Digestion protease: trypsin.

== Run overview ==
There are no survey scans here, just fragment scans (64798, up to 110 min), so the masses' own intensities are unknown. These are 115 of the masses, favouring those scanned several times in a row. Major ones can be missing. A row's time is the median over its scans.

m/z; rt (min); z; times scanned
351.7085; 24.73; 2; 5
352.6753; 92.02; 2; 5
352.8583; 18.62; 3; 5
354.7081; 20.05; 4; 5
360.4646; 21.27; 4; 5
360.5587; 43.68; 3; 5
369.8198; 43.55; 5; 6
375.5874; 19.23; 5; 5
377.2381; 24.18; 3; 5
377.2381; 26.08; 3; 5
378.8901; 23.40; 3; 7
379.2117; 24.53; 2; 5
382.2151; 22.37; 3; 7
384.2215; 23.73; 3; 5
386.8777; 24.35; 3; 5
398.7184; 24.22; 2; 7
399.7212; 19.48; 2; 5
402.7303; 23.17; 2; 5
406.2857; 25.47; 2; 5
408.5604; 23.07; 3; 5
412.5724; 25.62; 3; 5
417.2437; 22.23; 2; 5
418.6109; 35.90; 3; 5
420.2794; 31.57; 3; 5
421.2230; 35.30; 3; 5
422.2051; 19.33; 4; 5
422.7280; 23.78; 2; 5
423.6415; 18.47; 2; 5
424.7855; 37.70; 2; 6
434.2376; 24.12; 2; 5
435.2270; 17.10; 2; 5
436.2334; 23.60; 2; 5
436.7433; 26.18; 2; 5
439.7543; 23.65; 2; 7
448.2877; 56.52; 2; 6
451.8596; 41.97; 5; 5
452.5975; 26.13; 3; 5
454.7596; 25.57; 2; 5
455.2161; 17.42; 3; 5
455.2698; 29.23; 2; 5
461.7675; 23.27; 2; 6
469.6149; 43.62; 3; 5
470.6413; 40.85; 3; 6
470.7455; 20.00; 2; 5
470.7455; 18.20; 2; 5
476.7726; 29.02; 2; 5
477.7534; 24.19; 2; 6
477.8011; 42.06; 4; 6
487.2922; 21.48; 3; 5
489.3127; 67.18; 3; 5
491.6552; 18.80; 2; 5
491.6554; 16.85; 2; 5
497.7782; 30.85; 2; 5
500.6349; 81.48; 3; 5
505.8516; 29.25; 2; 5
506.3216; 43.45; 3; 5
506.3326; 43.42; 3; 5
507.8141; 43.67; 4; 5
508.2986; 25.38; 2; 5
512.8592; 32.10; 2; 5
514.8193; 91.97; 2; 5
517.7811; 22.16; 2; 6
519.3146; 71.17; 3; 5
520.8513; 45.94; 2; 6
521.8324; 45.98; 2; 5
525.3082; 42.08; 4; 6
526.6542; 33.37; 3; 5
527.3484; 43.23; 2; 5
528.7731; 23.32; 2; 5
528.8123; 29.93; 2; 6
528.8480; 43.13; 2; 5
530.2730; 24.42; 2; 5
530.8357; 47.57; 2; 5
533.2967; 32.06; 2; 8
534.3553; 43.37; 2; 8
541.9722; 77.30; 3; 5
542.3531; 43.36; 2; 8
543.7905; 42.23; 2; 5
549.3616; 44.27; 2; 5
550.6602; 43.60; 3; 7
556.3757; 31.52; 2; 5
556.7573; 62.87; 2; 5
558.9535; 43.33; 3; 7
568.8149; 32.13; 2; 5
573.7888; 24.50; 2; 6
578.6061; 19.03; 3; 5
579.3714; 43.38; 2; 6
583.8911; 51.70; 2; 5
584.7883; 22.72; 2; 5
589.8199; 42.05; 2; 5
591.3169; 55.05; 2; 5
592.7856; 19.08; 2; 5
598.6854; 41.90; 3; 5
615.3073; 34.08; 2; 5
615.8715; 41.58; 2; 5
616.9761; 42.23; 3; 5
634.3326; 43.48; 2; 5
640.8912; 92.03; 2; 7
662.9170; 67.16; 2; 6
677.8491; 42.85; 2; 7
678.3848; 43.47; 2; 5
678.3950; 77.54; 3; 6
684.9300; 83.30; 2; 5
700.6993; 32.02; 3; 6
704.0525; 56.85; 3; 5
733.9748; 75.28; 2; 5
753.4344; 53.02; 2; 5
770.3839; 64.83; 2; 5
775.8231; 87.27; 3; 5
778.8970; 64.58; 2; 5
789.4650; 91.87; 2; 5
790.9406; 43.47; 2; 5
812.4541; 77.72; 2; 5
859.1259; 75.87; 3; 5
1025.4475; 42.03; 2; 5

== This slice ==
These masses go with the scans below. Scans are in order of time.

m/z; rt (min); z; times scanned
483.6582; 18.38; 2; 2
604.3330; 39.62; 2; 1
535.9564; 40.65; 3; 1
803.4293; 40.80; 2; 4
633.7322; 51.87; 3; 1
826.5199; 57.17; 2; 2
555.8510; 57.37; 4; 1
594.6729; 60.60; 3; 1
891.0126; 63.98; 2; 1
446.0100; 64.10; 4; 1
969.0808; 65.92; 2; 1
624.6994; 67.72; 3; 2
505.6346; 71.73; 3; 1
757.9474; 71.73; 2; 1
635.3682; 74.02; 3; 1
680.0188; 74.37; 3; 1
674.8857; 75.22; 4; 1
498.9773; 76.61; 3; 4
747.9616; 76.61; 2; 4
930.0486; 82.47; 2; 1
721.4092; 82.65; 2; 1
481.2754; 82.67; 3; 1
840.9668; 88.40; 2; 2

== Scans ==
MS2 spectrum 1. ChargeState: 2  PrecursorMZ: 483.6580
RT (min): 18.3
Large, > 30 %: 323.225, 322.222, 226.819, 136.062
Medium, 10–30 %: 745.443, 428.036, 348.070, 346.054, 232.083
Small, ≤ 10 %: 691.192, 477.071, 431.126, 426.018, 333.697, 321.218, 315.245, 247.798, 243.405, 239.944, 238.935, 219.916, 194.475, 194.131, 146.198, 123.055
Fragment ions: nothing assigned
Call: unknown

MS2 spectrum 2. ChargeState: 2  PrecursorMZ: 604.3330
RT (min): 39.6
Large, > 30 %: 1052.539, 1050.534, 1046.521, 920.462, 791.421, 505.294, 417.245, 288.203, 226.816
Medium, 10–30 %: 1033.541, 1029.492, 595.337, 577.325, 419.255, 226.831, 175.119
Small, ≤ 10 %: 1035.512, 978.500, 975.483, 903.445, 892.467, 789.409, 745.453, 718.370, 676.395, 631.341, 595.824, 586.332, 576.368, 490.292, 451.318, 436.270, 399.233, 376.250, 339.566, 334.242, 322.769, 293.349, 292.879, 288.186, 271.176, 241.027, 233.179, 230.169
Fragment ions: y1+ 175.12, y2-NH3+ 271.18, y2+ 288.20, y3-H2O+ 399.23, y3+ 417.25, b1+ 419.26, b2+ 490.29, b3+ 577.33, p-NH3++ 595.82, y5+ 631.34, b4+ 676.40, y6+ 718.37, y7+ 789.41, b5+ 791.42, a6+ 892.47, b6-NH3+ 903.45, b6+ 920.46, b7+ 1033.54
Call: (tmtpro)-NASVDEIR
Confidence: very high, 99%

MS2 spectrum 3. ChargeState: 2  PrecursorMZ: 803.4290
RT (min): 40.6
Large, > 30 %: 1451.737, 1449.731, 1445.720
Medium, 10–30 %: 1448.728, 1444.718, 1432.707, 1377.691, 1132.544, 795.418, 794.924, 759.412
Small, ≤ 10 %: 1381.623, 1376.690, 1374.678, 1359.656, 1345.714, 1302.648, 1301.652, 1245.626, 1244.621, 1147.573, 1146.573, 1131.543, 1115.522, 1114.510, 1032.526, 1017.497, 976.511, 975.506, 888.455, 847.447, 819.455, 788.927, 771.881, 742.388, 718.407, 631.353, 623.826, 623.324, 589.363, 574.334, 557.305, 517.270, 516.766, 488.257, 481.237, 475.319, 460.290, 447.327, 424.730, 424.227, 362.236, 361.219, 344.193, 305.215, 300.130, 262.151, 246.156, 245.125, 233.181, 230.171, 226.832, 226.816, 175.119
Fragment ions: y1+ 175.12, y2-NH3+ 245.13, y2+ 262.15, internal-QGN 300.13, cleaved tag 305.22, y3-NH3+ 344.19, y3+ 361.22, b1+ 362.24, a2+ 447.33, y4+ 460.29, b2+ 475.32, y5-NH3+ 557.31, y5+ 574.33, b3+ 589.36, y6+ 631.35, b4+ 718.41, y7-NH3+ 742.39, y7+ 759.41, p-NH3++ 794.92, p-NH3++ iso1 795.42, a5+ 819.46, b5+ 847.45, y8+ 888.46, b6+ 975.51, b6+ iso1 976.51, y9+ 1017.50, b7+ 1032.53, y10-NH3+ 1114.51, y10+ 1131.54, b8+ 1146.57, y11+ 1244.62
Call: (tmtpro)-GLNEEQGNVVSR
Confidence: very high, 99%

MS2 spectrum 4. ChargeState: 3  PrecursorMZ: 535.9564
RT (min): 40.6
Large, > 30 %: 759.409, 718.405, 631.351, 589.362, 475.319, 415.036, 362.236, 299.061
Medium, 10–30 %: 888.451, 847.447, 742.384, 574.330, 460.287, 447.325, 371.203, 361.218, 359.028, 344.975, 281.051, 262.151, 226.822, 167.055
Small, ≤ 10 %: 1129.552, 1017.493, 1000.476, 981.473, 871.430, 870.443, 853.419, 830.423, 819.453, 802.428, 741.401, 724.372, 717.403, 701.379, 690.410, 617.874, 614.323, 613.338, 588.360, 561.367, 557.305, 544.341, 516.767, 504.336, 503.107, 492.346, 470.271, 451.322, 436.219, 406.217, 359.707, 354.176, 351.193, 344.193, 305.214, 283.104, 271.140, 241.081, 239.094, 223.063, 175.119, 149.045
Same neutral mass as scan 3, at another charge and at about the same time. Shared peaks include that scan's y2+, y3+, y4+, y5+, y6+, y7+, y8+ and y9+.
Fragment ions: y1+ 175.12, y2+ 262.15, internal-GNV 271.14, cleaved tag 305.21, y3-NH3+ 344.19, y3+ 361.22, b1+ 362.24, y7-H2O++ 371.20, y8-NH3++ 436.22, a2+ 447.33, y4+ 460.29, b2+ 475.32, y5-NH3+ 557.31, a3+ 561.37, y5+ 574.33, b3+ 589.36, y6-H2O+ 613.34, y6-NH3+ 614.32, y6+ 631.35, a4+ 690.41, b4-NH3+ 701.38, b4+ 718.41, y7-H2O+ 741.40, y7-NH3+ 742.38, y7+ 759.41, a5+ 819.45, b5-NH3+ 830.42, b5+ 847.45, y8-H2O+ 870.44, y8-NH3+ 871.43, y8+ 888.45, y9-NH3+ 1000.48, y9+ 1017.49, b8-NH3+ 1129.55
Call: (tmtpro)-GLNEEQGNVVSR
Confidence: very high, 99%

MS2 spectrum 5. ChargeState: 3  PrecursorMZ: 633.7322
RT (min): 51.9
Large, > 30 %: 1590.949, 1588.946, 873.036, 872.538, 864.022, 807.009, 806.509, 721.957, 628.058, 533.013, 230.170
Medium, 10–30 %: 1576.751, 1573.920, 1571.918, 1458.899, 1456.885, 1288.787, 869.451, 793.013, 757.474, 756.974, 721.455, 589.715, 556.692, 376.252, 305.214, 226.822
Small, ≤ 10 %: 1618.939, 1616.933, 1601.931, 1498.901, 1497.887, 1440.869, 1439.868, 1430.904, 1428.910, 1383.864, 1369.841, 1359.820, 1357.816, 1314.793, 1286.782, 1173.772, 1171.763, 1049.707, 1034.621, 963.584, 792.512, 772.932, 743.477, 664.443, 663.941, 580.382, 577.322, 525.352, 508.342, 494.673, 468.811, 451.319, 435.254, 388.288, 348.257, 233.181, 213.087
Fragment ions: cleaved tag 305.21, a1+ 348.26, b1+ 376.25, b4++ 468.81, b5++ 525.35, p-NH3+++ 628.06, y6+ 963.58, y7+ 1034.62, b5+ 1049.71
Call: (tmtpro)-AGK(tmtpro)ALK(tmtpro)DAVN
Confidence: high, 90%

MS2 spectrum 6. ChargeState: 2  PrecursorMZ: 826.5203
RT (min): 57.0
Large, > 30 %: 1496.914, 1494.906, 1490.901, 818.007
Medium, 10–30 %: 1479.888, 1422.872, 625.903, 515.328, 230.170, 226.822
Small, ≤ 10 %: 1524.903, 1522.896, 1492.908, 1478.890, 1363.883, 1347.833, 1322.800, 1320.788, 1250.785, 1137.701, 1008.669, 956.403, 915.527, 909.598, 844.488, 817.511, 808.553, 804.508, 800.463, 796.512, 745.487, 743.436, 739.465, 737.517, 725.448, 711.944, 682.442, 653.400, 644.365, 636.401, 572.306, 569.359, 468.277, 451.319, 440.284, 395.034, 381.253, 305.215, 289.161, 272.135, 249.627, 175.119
Fragment ions: y1+ 175.12, y2-NH3+ 272.14, y2+ 289.16, cleaved tag 305.22, y4+ 515.33, b5++ 569.36, b6++ 625.90, y5+ 644.37, b7++ 682.44, b1+ 737.52, b8++ 739.47, y6+ 743.44, b2+ 808.55, p-H2O++ 817.51, p-NH3++ 818.01, y7+ 844.49, b3+ 909.60, y8+ 915.53, b4+ 1008.67, b5+ 1137.70, b6+ 1250.79, b7+ 1363.88
Call: (tmtpro)-K(tmtpro)ATVELLNR
Confidence: very high, 99%

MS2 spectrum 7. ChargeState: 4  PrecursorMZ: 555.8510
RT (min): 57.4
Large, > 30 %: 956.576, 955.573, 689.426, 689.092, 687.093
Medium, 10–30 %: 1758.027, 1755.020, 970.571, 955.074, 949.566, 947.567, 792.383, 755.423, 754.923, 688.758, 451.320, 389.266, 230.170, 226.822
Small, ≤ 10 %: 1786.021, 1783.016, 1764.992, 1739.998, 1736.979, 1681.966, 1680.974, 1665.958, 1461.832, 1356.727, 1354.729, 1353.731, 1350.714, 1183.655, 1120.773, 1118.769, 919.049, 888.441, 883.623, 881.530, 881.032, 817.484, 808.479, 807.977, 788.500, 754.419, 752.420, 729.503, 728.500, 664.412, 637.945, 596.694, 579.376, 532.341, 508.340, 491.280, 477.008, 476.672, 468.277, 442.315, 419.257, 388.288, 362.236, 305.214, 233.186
Fragment ions: cleaved tag 305.21, b1+ 362.24, y2++ 442.32, y1+ 451.32, y4+++ 477.01, b2+ 491.28, b4+ 792.38, y2+ 883.62
Call: (tmtpro)-GEWDK(tmtpro)IK(tmtpro)K(tmtpro)
Confidence: high, 90%

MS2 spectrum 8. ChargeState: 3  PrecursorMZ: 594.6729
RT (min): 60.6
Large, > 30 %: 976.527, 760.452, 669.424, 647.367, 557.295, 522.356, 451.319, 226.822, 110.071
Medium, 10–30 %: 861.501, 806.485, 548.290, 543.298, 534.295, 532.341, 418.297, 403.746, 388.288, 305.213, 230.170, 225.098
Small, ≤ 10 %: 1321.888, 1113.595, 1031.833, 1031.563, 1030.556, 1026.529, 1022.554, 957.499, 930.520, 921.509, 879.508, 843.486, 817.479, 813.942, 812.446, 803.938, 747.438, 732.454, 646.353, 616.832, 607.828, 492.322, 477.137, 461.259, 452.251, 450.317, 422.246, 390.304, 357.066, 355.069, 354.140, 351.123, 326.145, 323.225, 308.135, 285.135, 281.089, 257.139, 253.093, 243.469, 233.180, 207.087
Fragment ions: Imm-H 110.07, internal-N(deam)H-CO 225.10, internal-N(deam)H 253.09, internal-HF-CO 257.14, internal-HF 285.14, cleaved tag 305.21, internal-TN(deam)H 354.14, a1+ 390.30, y4++ 403.75, b1+ 418.30, y1+ 451.32, y5++ 461.26, y2+ 522.36, b2+ 532.34, b7-H2O++ 548.29, b7++ 557.30, y8-H2O++ 616.83, b3+ 647.37, y3+ 669.42, a4+ 732.45, b4+ 760.45, y4+ 806.49, b5-H2O+ 843.49, b5+ 861.50, y5+ 921.51, b6+ 976.53, y6+ 1022.55
Call: (tmtpro)-INDLTN(deam)HFAK(tmtpro)
Confidence: very high, 99%

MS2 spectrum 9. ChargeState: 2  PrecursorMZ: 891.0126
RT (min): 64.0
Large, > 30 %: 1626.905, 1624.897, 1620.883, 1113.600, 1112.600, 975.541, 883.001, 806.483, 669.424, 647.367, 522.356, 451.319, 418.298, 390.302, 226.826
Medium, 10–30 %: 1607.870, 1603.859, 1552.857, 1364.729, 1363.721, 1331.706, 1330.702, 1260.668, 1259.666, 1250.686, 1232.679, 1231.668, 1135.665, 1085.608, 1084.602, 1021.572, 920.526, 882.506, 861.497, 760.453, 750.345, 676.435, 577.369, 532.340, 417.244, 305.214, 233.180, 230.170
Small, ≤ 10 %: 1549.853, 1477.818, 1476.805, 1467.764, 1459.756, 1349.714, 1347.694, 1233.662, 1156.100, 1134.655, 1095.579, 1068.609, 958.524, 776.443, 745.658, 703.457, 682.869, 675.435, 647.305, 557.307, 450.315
Against scan 8, this peptide measures about 0.99 Da lighter. Shared peaks include scan 8's b2+, b3+, b4+, b5+, y1+, y2+, y3+ and y4+. Shifted by that mass: scan 8's b6+ to 975.54, y5+ to 920.53, y6+ to 1021.57.
Fragment ions: cleaved tag 305.21, a1+ 390.30, b1+ 418.30, y1+ 451.32, y2+ 522.36, b2+ 532.34, b3+ 647.37, y3+ 669.42, b4+ 760.45, y4+ 806.48, b5+ 861.50, p-NH3++ 882.51, p-NH3++ iso1 883.00, y5+ 920.53, b6+ 975.54, y6+ 1021.57, a7+ 1084.60, a7+ iso1 1085.61, b7-NH3+ 1095.58, b7+ 1112.60, b7+ iso1 1113.60, y7+ 1134.66, y8-H2O+ 1231.67, y8-H2O+ iso1 1232.68, b8+ 1259.67, b9+ 1330.70, y9+ 1363.72
Call: (tmtpro)-INDLTNHFAK(tmtpro)
Confidence: very high, 99%

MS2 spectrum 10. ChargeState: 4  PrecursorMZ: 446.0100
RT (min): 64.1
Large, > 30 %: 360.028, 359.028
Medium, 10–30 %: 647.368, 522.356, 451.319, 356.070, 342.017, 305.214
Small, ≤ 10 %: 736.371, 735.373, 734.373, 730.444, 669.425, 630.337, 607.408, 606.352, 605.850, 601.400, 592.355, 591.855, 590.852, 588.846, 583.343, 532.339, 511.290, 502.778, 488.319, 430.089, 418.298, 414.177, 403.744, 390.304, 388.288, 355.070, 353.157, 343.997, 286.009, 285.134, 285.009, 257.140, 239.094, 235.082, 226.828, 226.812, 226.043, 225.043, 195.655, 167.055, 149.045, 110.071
Same neutral mass as scan 9, at another charge and at about the same time. Shared peaks include that scan's b1+, b2+, b3+, y1+, y2+ and y3+.
Fragment ions: Imm-H 110.07, cleaved tag 305.21, internal-TNH 353.16, a1+ 390.30, y4++ 403.74, b1+ 418.30, y1+ 451.32, y6-NH3++ 502.78, y6++ 511.29, y2+ 522.36, b2+ 532.34, b8++ 630.34, b3+ 647.37, y3+ 669.43
Call: (tmtpro)-INDLTNHFAK(tmtpro)
Confidence: very high, 99%

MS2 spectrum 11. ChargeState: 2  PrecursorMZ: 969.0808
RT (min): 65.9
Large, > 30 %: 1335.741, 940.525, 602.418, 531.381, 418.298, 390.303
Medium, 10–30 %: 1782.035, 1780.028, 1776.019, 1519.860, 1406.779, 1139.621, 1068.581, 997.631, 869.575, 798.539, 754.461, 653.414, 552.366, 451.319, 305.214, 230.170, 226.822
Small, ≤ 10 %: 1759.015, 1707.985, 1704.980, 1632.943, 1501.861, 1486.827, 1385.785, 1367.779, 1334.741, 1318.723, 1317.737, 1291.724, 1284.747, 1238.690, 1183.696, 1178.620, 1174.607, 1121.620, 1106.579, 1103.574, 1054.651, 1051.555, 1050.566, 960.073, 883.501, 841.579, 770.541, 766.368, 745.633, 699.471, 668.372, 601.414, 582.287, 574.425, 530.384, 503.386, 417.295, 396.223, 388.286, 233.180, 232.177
Fragment ions: cleaved tag 305.21, a1+ 390.30, internal-PVAQ 396.22, b1+ 418.30, y1+ 451.32, a2+ 503.39, b2+ 531.38, y2+ 552.37, a3+ 574.43, internal-PVAQGE 582.29, b3+ 602.42, y3+ 653.41, y10++ 668.37, b4+ 699.47, y4+ 754.46, a5+ 770.54, b5+ 798.54, a6+ 841.58, b6+ 869.58, y5+ 883.50, y6+ 940.53, p-H2O++ 960.07, b7+ 997.63, y7-H2O+ 1050.57, y7-NH3+ 1051.56, b8+ 1054.65, y7+ 1068.58, y8+ 1139.62, b9+ 1183.70, y9+ 1238.69, b10+ 1284.75, y10-H2O+ 1317.74, y10-NH3+ 1318.72, y10+ 1335.74, b11-H2O+ 1367.78, b11+ 1385.79, y11+ 1406.78, b12+ 1486.83, y12-H2O+ 1501.86, y12+ 1519.86
Call: (tmtpro)-ILAPVAQGETTTK(tmtpro)
Confidence: very high, 99%

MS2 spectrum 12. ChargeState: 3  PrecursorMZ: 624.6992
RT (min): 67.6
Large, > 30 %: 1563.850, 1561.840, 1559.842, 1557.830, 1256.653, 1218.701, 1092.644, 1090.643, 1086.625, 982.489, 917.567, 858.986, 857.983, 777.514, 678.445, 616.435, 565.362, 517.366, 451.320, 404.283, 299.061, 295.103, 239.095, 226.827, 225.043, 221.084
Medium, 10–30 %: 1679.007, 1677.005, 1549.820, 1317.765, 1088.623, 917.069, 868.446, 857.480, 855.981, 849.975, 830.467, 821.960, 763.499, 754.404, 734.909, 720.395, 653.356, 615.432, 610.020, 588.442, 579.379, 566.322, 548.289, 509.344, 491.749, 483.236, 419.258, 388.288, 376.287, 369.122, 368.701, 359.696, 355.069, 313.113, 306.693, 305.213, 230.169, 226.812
Fragment ions: cleaved tag 305.21, b2+ 419.26, y1+ 451.32, y2+ 565.36, b3+ 566.32, b4+ 653.36, y3+ 678.45, b5+ 754.40, y4+ 777.51, b6+ 868.45, b7+ 982.49
Call: (tmtpro)-GGFSTNNIVLNK(tmtpro)
Confidence: very high, 99%

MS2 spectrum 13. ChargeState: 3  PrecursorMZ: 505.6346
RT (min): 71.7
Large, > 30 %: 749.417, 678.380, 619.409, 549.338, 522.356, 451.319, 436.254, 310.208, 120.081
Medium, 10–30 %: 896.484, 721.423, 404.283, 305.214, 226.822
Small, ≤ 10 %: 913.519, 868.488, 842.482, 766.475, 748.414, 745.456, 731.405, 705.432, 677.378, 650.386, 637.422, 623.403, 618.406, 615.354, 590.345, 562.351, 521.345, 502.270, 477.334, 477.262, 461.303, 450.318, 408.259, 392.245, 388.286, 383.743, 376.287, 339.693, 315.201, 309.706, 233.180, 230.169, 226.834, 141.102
Fragment ions: Imm-F 120.08, cleaved tag 305.21, y3++ 310.21, y4++ 383.74, a1+ 408.26, b1+ 436.25, y1+ 451.32, a2+ 521.35, y2+ 522.36, b2+ 549.34, y3+ 619.41, a3+ 650.39, b3+ 678.38, a4+ 721.42, b4-H2O+ 731.41, b4+ 749.42, y4+ 766.48, a5+ 868.49, b5+ 896.48
Call: (tmtpro)-MIEAFPAK(tmtpro)
Confidence: very high, 99%

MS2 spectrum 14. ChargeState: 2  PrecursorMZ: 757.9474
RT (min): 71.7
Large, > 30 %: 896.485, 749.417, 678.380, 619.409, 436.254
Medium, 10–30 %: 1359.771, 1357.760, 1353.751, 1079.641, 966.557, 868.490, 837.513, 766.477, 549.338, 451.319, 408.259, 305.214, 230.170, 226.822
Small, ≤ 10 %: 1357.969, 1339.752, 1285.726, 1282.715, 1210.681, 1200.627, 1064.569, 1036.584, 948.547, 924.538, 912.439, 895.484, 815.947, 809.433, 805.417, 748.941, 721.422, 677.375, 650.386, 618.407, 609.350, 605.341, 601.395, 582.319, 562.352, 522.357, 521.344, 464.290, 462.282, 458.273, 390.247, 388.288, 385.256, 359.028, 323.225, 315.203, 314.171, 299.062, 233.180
The same neutral mass as scan 13, in a different charge state and at about the same time. Recurring here: scan 13's b2+, b3+, b4+, b5+, y1+, y2+, y3+ and y4+.
Fragment ions: cleaved tag 305.21, internal-IEA 314.17, a1+ 408.26, b1+ 436.25, y1+ 451.32, a2+ 521.34, y2+ 522.36, b2+ 549.34, y3-H2O+ 601.40, y3+ 619.41, a3+ 650.39, b3+ 678.38, a4+ 721.42, p-H2O++ 748.94, b4+ 749.42, y4+ 766.48, y5+ 837.51, a5+ 868.49, b5+ 896.49, y6-H2O+ 948.55, y6+ 966.56, a7+ 1036.58, b7+ 1064.57, y7+ 1079.64
Call: (tmtpro)-MIEAFPAK(tmtpro)
Confidence: very high, 99%

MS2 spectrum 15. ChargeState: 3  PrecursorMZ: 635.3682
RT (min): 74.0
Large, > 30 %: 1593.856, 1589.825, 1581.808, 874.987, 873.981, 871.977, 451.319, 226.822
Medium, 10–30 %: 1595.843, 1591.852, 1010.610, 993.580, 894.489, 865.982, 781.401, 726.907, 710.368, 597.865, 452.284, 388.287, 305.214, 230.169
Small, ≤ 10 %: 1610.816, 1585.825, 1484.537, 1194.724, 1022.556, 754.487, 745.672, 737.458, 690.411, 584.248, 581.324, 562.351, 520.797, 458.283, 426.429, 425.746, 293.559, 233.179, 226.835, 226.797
Fragment ions: cleaved tag 305.21, b1+ 452.28, y6++ 562.35, b2+ 581.32, y7++ 597.87, b3+ 710.37, y9++ 726.91, y3-NH3+ 737.46, y3+ 754.49, b4+ 781.40, b5+ 894.49, y5-NH3+ 993.58, y5+ 1010.61, b6+ 1022.56, y7+ 1194.72
Call: (tmtpro)-FEEAIQQFK(tmtpro)R
Confidence: very high, 99%

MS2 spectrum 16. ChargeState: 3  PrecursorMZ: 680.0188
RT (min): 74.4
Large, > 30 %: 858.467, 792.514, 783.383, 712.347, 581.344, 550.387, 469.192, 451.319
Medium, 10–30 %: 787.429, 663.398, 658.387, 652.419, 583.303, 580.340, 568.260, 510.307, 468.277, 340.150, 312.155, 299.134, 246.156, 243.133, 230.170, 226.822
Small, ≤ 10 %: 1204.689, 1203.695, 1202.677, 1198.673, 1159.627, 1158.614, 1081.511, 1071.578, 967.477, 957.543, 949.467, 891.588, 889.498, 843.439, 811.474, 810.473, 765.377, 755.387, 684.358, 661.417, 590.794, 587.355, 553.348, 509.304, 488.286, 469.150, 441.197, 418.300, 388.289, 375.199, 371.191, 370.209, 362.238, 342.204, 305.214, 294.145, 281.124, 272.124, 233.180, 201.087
Fragment ions: y2+ 246.16, internal-AQ(deam)A 272.12, internal-PSN-H2O 281.12, internal-PSN 299.13, cleaved tag 305.21, internal-VIE 342.20, internal-VAQ(deam)A 371.19, y3+ 375.20, b1+ 468.28, y4+ 488.29, b2+ 583.30, y5+ 587.36, y6+ 658.39, a3+ 684.36, b3+ 712.35, a4+ 755.39, b4-H2O+ 765.38, b4+ 783.38, y7+ 787.43, y8+ 858.47, y9+ 957.54, b6+ 967.48, y10+ 1071.58, b7+ 1081.51, y11+ 1158.61, y11+ iso1 1159.63
Call: (tmtpro)-YDEAPSNVAQ(deam)AVIEAR
Confidence: very high, 99%

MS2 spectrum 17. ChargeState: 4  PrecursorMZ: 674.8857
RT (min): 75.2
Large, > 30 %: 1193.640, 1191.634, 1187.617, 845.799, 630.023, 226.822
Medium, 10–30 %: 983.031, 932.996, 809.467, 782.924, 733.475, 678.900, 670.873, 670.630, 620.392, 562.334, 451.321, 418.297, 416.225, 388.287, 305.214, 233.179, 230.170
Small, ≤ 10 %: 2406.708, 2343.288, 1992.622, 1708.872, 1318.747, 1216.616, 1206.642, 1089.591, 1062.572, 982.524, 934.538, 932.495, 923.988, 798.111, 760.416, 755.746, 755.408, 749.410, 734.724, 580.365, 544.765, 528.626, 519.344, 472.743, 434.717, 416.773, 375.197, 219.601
Fragment ions: cleaved tag 305.21, b1+ 418.30, y1+ 451.32, b2+ 519.34, y2+ 580.37, b3+ 620.39, p-NH3++++ 670.63, y6++ 678.90, b4+ 733.48, y15+++ 760.42, y8++ 782.92, y4+ 809.47, y11-H2O++ 923.99, y11++ 933.00, y12++ 982.52, y12++ iso1 983.03, y14++ 1089.59
Call: (tmtpro)-LTTLVSNVADK(tmtpro)DTQEK(tmtpro) with a sodium ion in place of a proton (+21.982 Da) (unlocalised)
Confidence: high, 90%

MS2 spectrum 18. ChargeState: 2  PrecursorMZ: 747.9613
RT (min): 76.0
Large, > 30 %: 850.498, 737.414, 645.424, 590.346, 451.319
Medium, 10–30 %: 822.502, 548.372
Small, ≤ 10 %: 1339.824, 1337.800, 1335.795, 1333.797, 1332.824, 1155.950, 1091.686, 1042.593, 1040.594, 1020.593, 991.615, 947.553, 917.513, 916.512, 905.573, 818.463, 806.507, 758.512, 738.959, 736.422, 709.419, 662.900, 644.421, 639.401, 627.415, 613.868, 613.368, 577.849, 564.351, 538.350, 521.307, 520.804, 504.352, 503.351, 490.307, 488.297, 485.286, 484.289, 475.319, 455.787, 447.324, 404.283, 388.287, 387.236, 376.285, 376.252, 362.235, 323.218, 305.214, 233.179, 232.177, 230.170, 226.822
Fragment ions: cleaved tag 305.21, b1+ 362.24, a2+ 447.32, y1+ 451.32, b2+ 475.32, y2+ 548.37, b3+ 590.35, y3-H2O+ 627.42, y3+ 645.42, a4+ 709.42, b4+ 737.41, p-H2O++ 738.96, y4+ 758.51, a5+ 822.50, b5+ 850.50, y5+ 905.57, b6+ 947.55
Call: (tmtpro)-GLDFIPPK(tmtpro)
Confidence: very high, 99%

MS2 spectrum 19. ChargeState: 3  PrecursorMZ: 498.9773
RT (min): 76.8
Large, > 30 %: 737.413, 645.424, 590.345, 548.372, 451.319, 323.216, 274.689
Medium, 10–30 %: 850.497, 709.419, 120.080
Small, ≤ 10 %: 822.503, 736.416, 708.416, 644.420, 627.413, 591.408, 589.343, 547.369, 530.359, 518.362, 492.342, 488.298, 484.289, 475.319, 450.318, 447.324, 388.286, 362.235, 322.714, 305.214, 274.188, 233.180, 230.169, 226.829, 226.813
The same neutral mass as scan 18, at another charge. Shared peaks include scan 18's b1+, b2+, b3+, b4+, b5+, y1+, y2+ and y3+.
Fragment ions: Imm-F 120.08, y2++ 274.69, cleaved tag 305.21, y3++ 323.22, b1+ 362.24, a2+ 447.32, y1+ 451.32, b2+ 475.32, y2-H2O+ 530.36, y2+ 548.37, b3+ 590.35, y3-H2O+ 627.41, y3+ 645.42, a4+ 709.42, b4+ 737.41, a5+ 822.50, b5+ 850.50
Call: (tmtpro)-GLDFIPPK(tmtpro)
Confidence: very high, 99%

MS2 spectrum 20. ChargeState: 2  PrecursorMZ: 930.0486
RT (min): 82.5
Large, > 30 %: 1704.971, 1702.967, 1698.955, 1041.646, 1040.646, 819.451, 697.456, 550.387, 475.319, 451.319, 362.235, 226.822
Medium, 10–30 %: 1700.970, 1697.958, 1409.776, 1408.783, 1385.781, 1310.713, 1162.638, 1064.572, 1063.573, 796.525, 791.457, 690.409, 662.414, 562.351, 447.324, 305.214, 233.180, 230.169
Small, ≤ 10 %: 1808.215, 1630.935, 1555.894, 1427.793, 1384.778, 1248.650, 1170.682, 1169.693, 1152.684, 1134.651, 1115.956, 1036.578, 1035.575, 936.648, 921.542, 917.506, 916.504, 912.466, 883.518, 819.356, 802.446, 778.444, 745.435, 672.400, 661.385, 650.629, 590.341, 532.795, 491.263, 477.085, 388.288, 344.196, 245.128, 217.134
Fragment ions: internal-PF-CO 217.13, internal-PF 245.13, cleaved tag 305.21, internal-PFV 344.20, b1+ 362.24, a2+ 447.32, y1+ 451.32, b2+ 475.32, internal-PFVF 491.26, y2+ 550.39, b3+ 562.35, a4+ 662.41, b4-H2O+ 672.40, b4+ 690.41, y3+ 697.46, a5+ 791.46, y4+ 796.53, b5+ 819.45, b6+ 916.50, p-NH3++ 921.54, a7+ 1035.58, y6+ 1040.65, y6+ iso1 1041.65, b7+ 1063.57, b7+ iso1 1064.57, a8+ 1134.65, b8+ 1162.64, y7+ 1169.69, y9+ 1384.78, y9+ iso1 1385.78, b10+ 1408.78, b10+ iso1 1409.78
Call: (tmtpro)-GISQEPFVFVK(tmtpro)
Confidence: very high, 99%

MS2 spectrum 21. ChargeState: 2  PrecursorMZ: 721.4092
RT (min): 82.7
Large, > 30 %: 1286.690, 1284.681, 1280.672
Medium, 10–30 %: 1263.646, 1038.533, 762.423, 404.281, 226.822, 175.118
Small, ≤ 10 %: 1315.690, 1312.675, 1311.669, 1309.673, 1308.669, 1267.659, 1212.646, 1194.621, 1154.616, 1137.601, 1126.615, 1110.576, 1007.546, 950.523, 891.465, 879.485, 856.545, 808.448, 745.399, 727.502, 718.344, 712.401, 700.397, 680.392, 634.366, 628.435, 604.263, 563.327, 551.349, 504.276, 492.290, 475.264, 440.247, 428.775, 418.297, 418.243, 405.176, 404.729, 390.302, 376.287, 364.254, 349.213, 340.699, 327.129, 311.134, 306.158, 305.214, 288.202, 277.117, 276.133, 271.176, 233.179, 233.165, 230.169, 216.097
Fragment ions: y1+ 175.12, y2-NH3+ 271.18, internal-AGF 276.13, y2+ 288.20, cleaved tag 305.21, a1+ 376.29, b1+ 404.28, internal-FEQ 405.18, y3-NH3+ 418.24, y4-NH3+ 475.26, y4+ 492.29, b2+ 551.35, y5+ 563.33, y6+ 634.37, b3+ 680.39, p-H2O++ 712.40, y7-NH3+ 745.40, y7+ 762.42, b4+ 808.45, b5+ 879.49, y8+ 891.47, b6+ 950.52, b7+ 1007.55, y9+ 1038.53, a8+ 1126.62, b8+ 1154.62
Call: (tmtpro)-VFEQAAGFLR
Confidence: very high, 99%

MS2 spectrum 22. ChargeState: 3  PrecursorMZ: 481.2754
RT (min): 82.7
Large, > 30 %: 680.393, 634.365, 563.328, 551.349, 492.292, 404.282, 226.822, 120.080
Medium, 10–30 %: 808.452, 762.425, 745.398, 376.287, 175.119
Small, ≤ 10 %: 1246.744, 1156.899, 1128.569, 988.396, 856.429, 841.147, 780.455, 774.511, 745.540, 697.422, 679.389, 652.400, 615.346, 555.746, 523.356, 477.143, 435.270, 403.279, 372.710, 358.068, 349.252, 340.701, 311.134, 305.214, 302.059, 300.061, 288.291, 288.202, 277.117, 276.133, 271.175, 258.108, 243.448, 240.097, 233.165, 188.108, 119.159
The same neutral mass as scan 21, in a different charge state and at about the same time. Recurring here: that scan's b3+, b4+, y1+, y2+, y4+, y5+, y6+ and y7+.
Fragment ions: Imm-F 120.08, y1+ 175.12, internal-EQ-H2O 240.10, internal-EQ 258.11, y2-NH3+ 271.18, internal-AGF 276.13, internal-FE 277.12, y2+ 288.20, cleaved tag 305.21, a1+ 376.29, b1+ 404.28, y3+ 435.27, y4+ 492.29, a2+ 523.36, b2+ 551.35, y5+ 563.33, y6+ 634.37, a3+ 652.40, b3+ 680.39, y7-NH3+ 745.40, y7+ 762.43, a4+ 780.46, b4+ 808.45
Call: (tmtpro)-VFEQAAGFLR
Confidence: very high, 99%

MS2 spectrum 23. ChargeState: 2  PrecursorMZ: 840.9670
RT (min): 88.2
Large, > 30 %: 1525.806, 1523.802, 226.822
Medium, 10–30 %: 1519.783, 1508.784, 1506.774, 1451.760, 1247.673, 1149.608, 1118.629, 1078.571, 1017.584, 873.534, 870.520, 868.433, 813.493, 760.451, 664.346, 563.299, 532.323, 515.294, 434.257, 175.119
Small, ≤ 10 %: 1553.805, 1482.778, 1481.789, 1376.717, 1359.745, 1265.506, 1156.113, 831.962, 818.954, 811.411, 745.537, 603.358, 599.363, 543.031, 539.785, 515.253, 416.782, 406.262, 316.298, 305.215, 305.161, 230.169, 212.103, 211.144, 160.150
Fragment ions: y1+ 175.12, y2-NH3+ 305.16, cleaved tag 305.22, a1+ 406.26, b1+ 434.26, y4-NH3+ 515.29, y4+ 532.32, b2+ 563.30, y5+ 603.36, b3+ 664.35, b4+ 811.41, y7+ 813.49, p-H2O++ 831.96, b5+ 868.43, y8+ 870.52, y9+ 1017.58, b7+ 1078.57, y10+ 1118.63, b8+ 1149.61, y11+ 1247.67, b10+ 1359.75
Call: (tmtpro)-EETFGPLAPLFR
Confidence: very high, 99%

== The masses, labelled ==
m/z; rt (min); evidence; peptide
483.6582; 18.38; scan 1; not assigned
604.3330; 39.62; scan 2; (tmtpro)-NASVDEIR
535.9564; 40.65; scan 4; (tmtpro)-GLNEEQGNVVSR
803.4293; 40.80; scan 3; (tmtpro)-GLNEEQGNVVSR
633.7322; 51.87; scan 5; (tmtpro)-AGK(tmtpro)ALK(tmtpro)DAVN
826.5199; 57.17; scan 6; (tmtpro)-K(tmtpro)ATVELLNR
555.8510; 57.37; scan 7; (tmtpro)-GEWDK(tmtpro)IK(tmtpro)K(tmtpro)
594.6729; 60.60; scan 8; (tmtpro)-INDLTN(deam)HFAK(tmtpro)
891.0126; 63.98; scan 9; (tmtpro)-INDLTNHFAK(tmtpro)
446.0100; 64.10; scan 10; (tmtpro)-INDLTNHFAK(tmtpro)
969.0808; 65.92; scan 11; (tmtpro)-ILAPVAQGETTTK(tmtpro)
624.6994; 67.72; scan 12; (tmtpro)-GGFSTNNIVLNK(tmtpro)
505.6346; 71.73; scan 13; (tmtpro)-MIEAFPAK(tmtpro)
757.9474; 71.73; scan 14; (tmtpro)-MIEAFPAK(tmtpro)
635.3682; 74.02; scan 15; (tmtpro)-FEEAIQQFK(tmtpro)R
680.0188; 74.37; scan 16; (tmtpro)-YDEAPSNVAQ(deam)AVIEAR
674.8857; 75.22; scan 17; (tmtpro)-LTTLVSNVADK(tmtpro)DTQEK(tmtpro) + a sodium ion in place of a proton (+21.982 Da) (site open)
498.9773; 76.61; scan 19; (tmtpro)-GLDFIPPK(tmtpro)
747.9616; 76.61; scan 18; (tmtpro)-GLDFIPPK(tmtpro)
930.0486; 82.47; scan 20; (tmtpro)-GISQEPFVFVK(tmtpro)
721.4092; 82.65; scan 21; (tmtpro)-VFEQAAGFLR
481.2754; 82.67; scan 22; (tmtpro)-VFEQAAGFLR
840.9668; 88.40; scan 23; (tmtpro)-EETFGPLAPLFR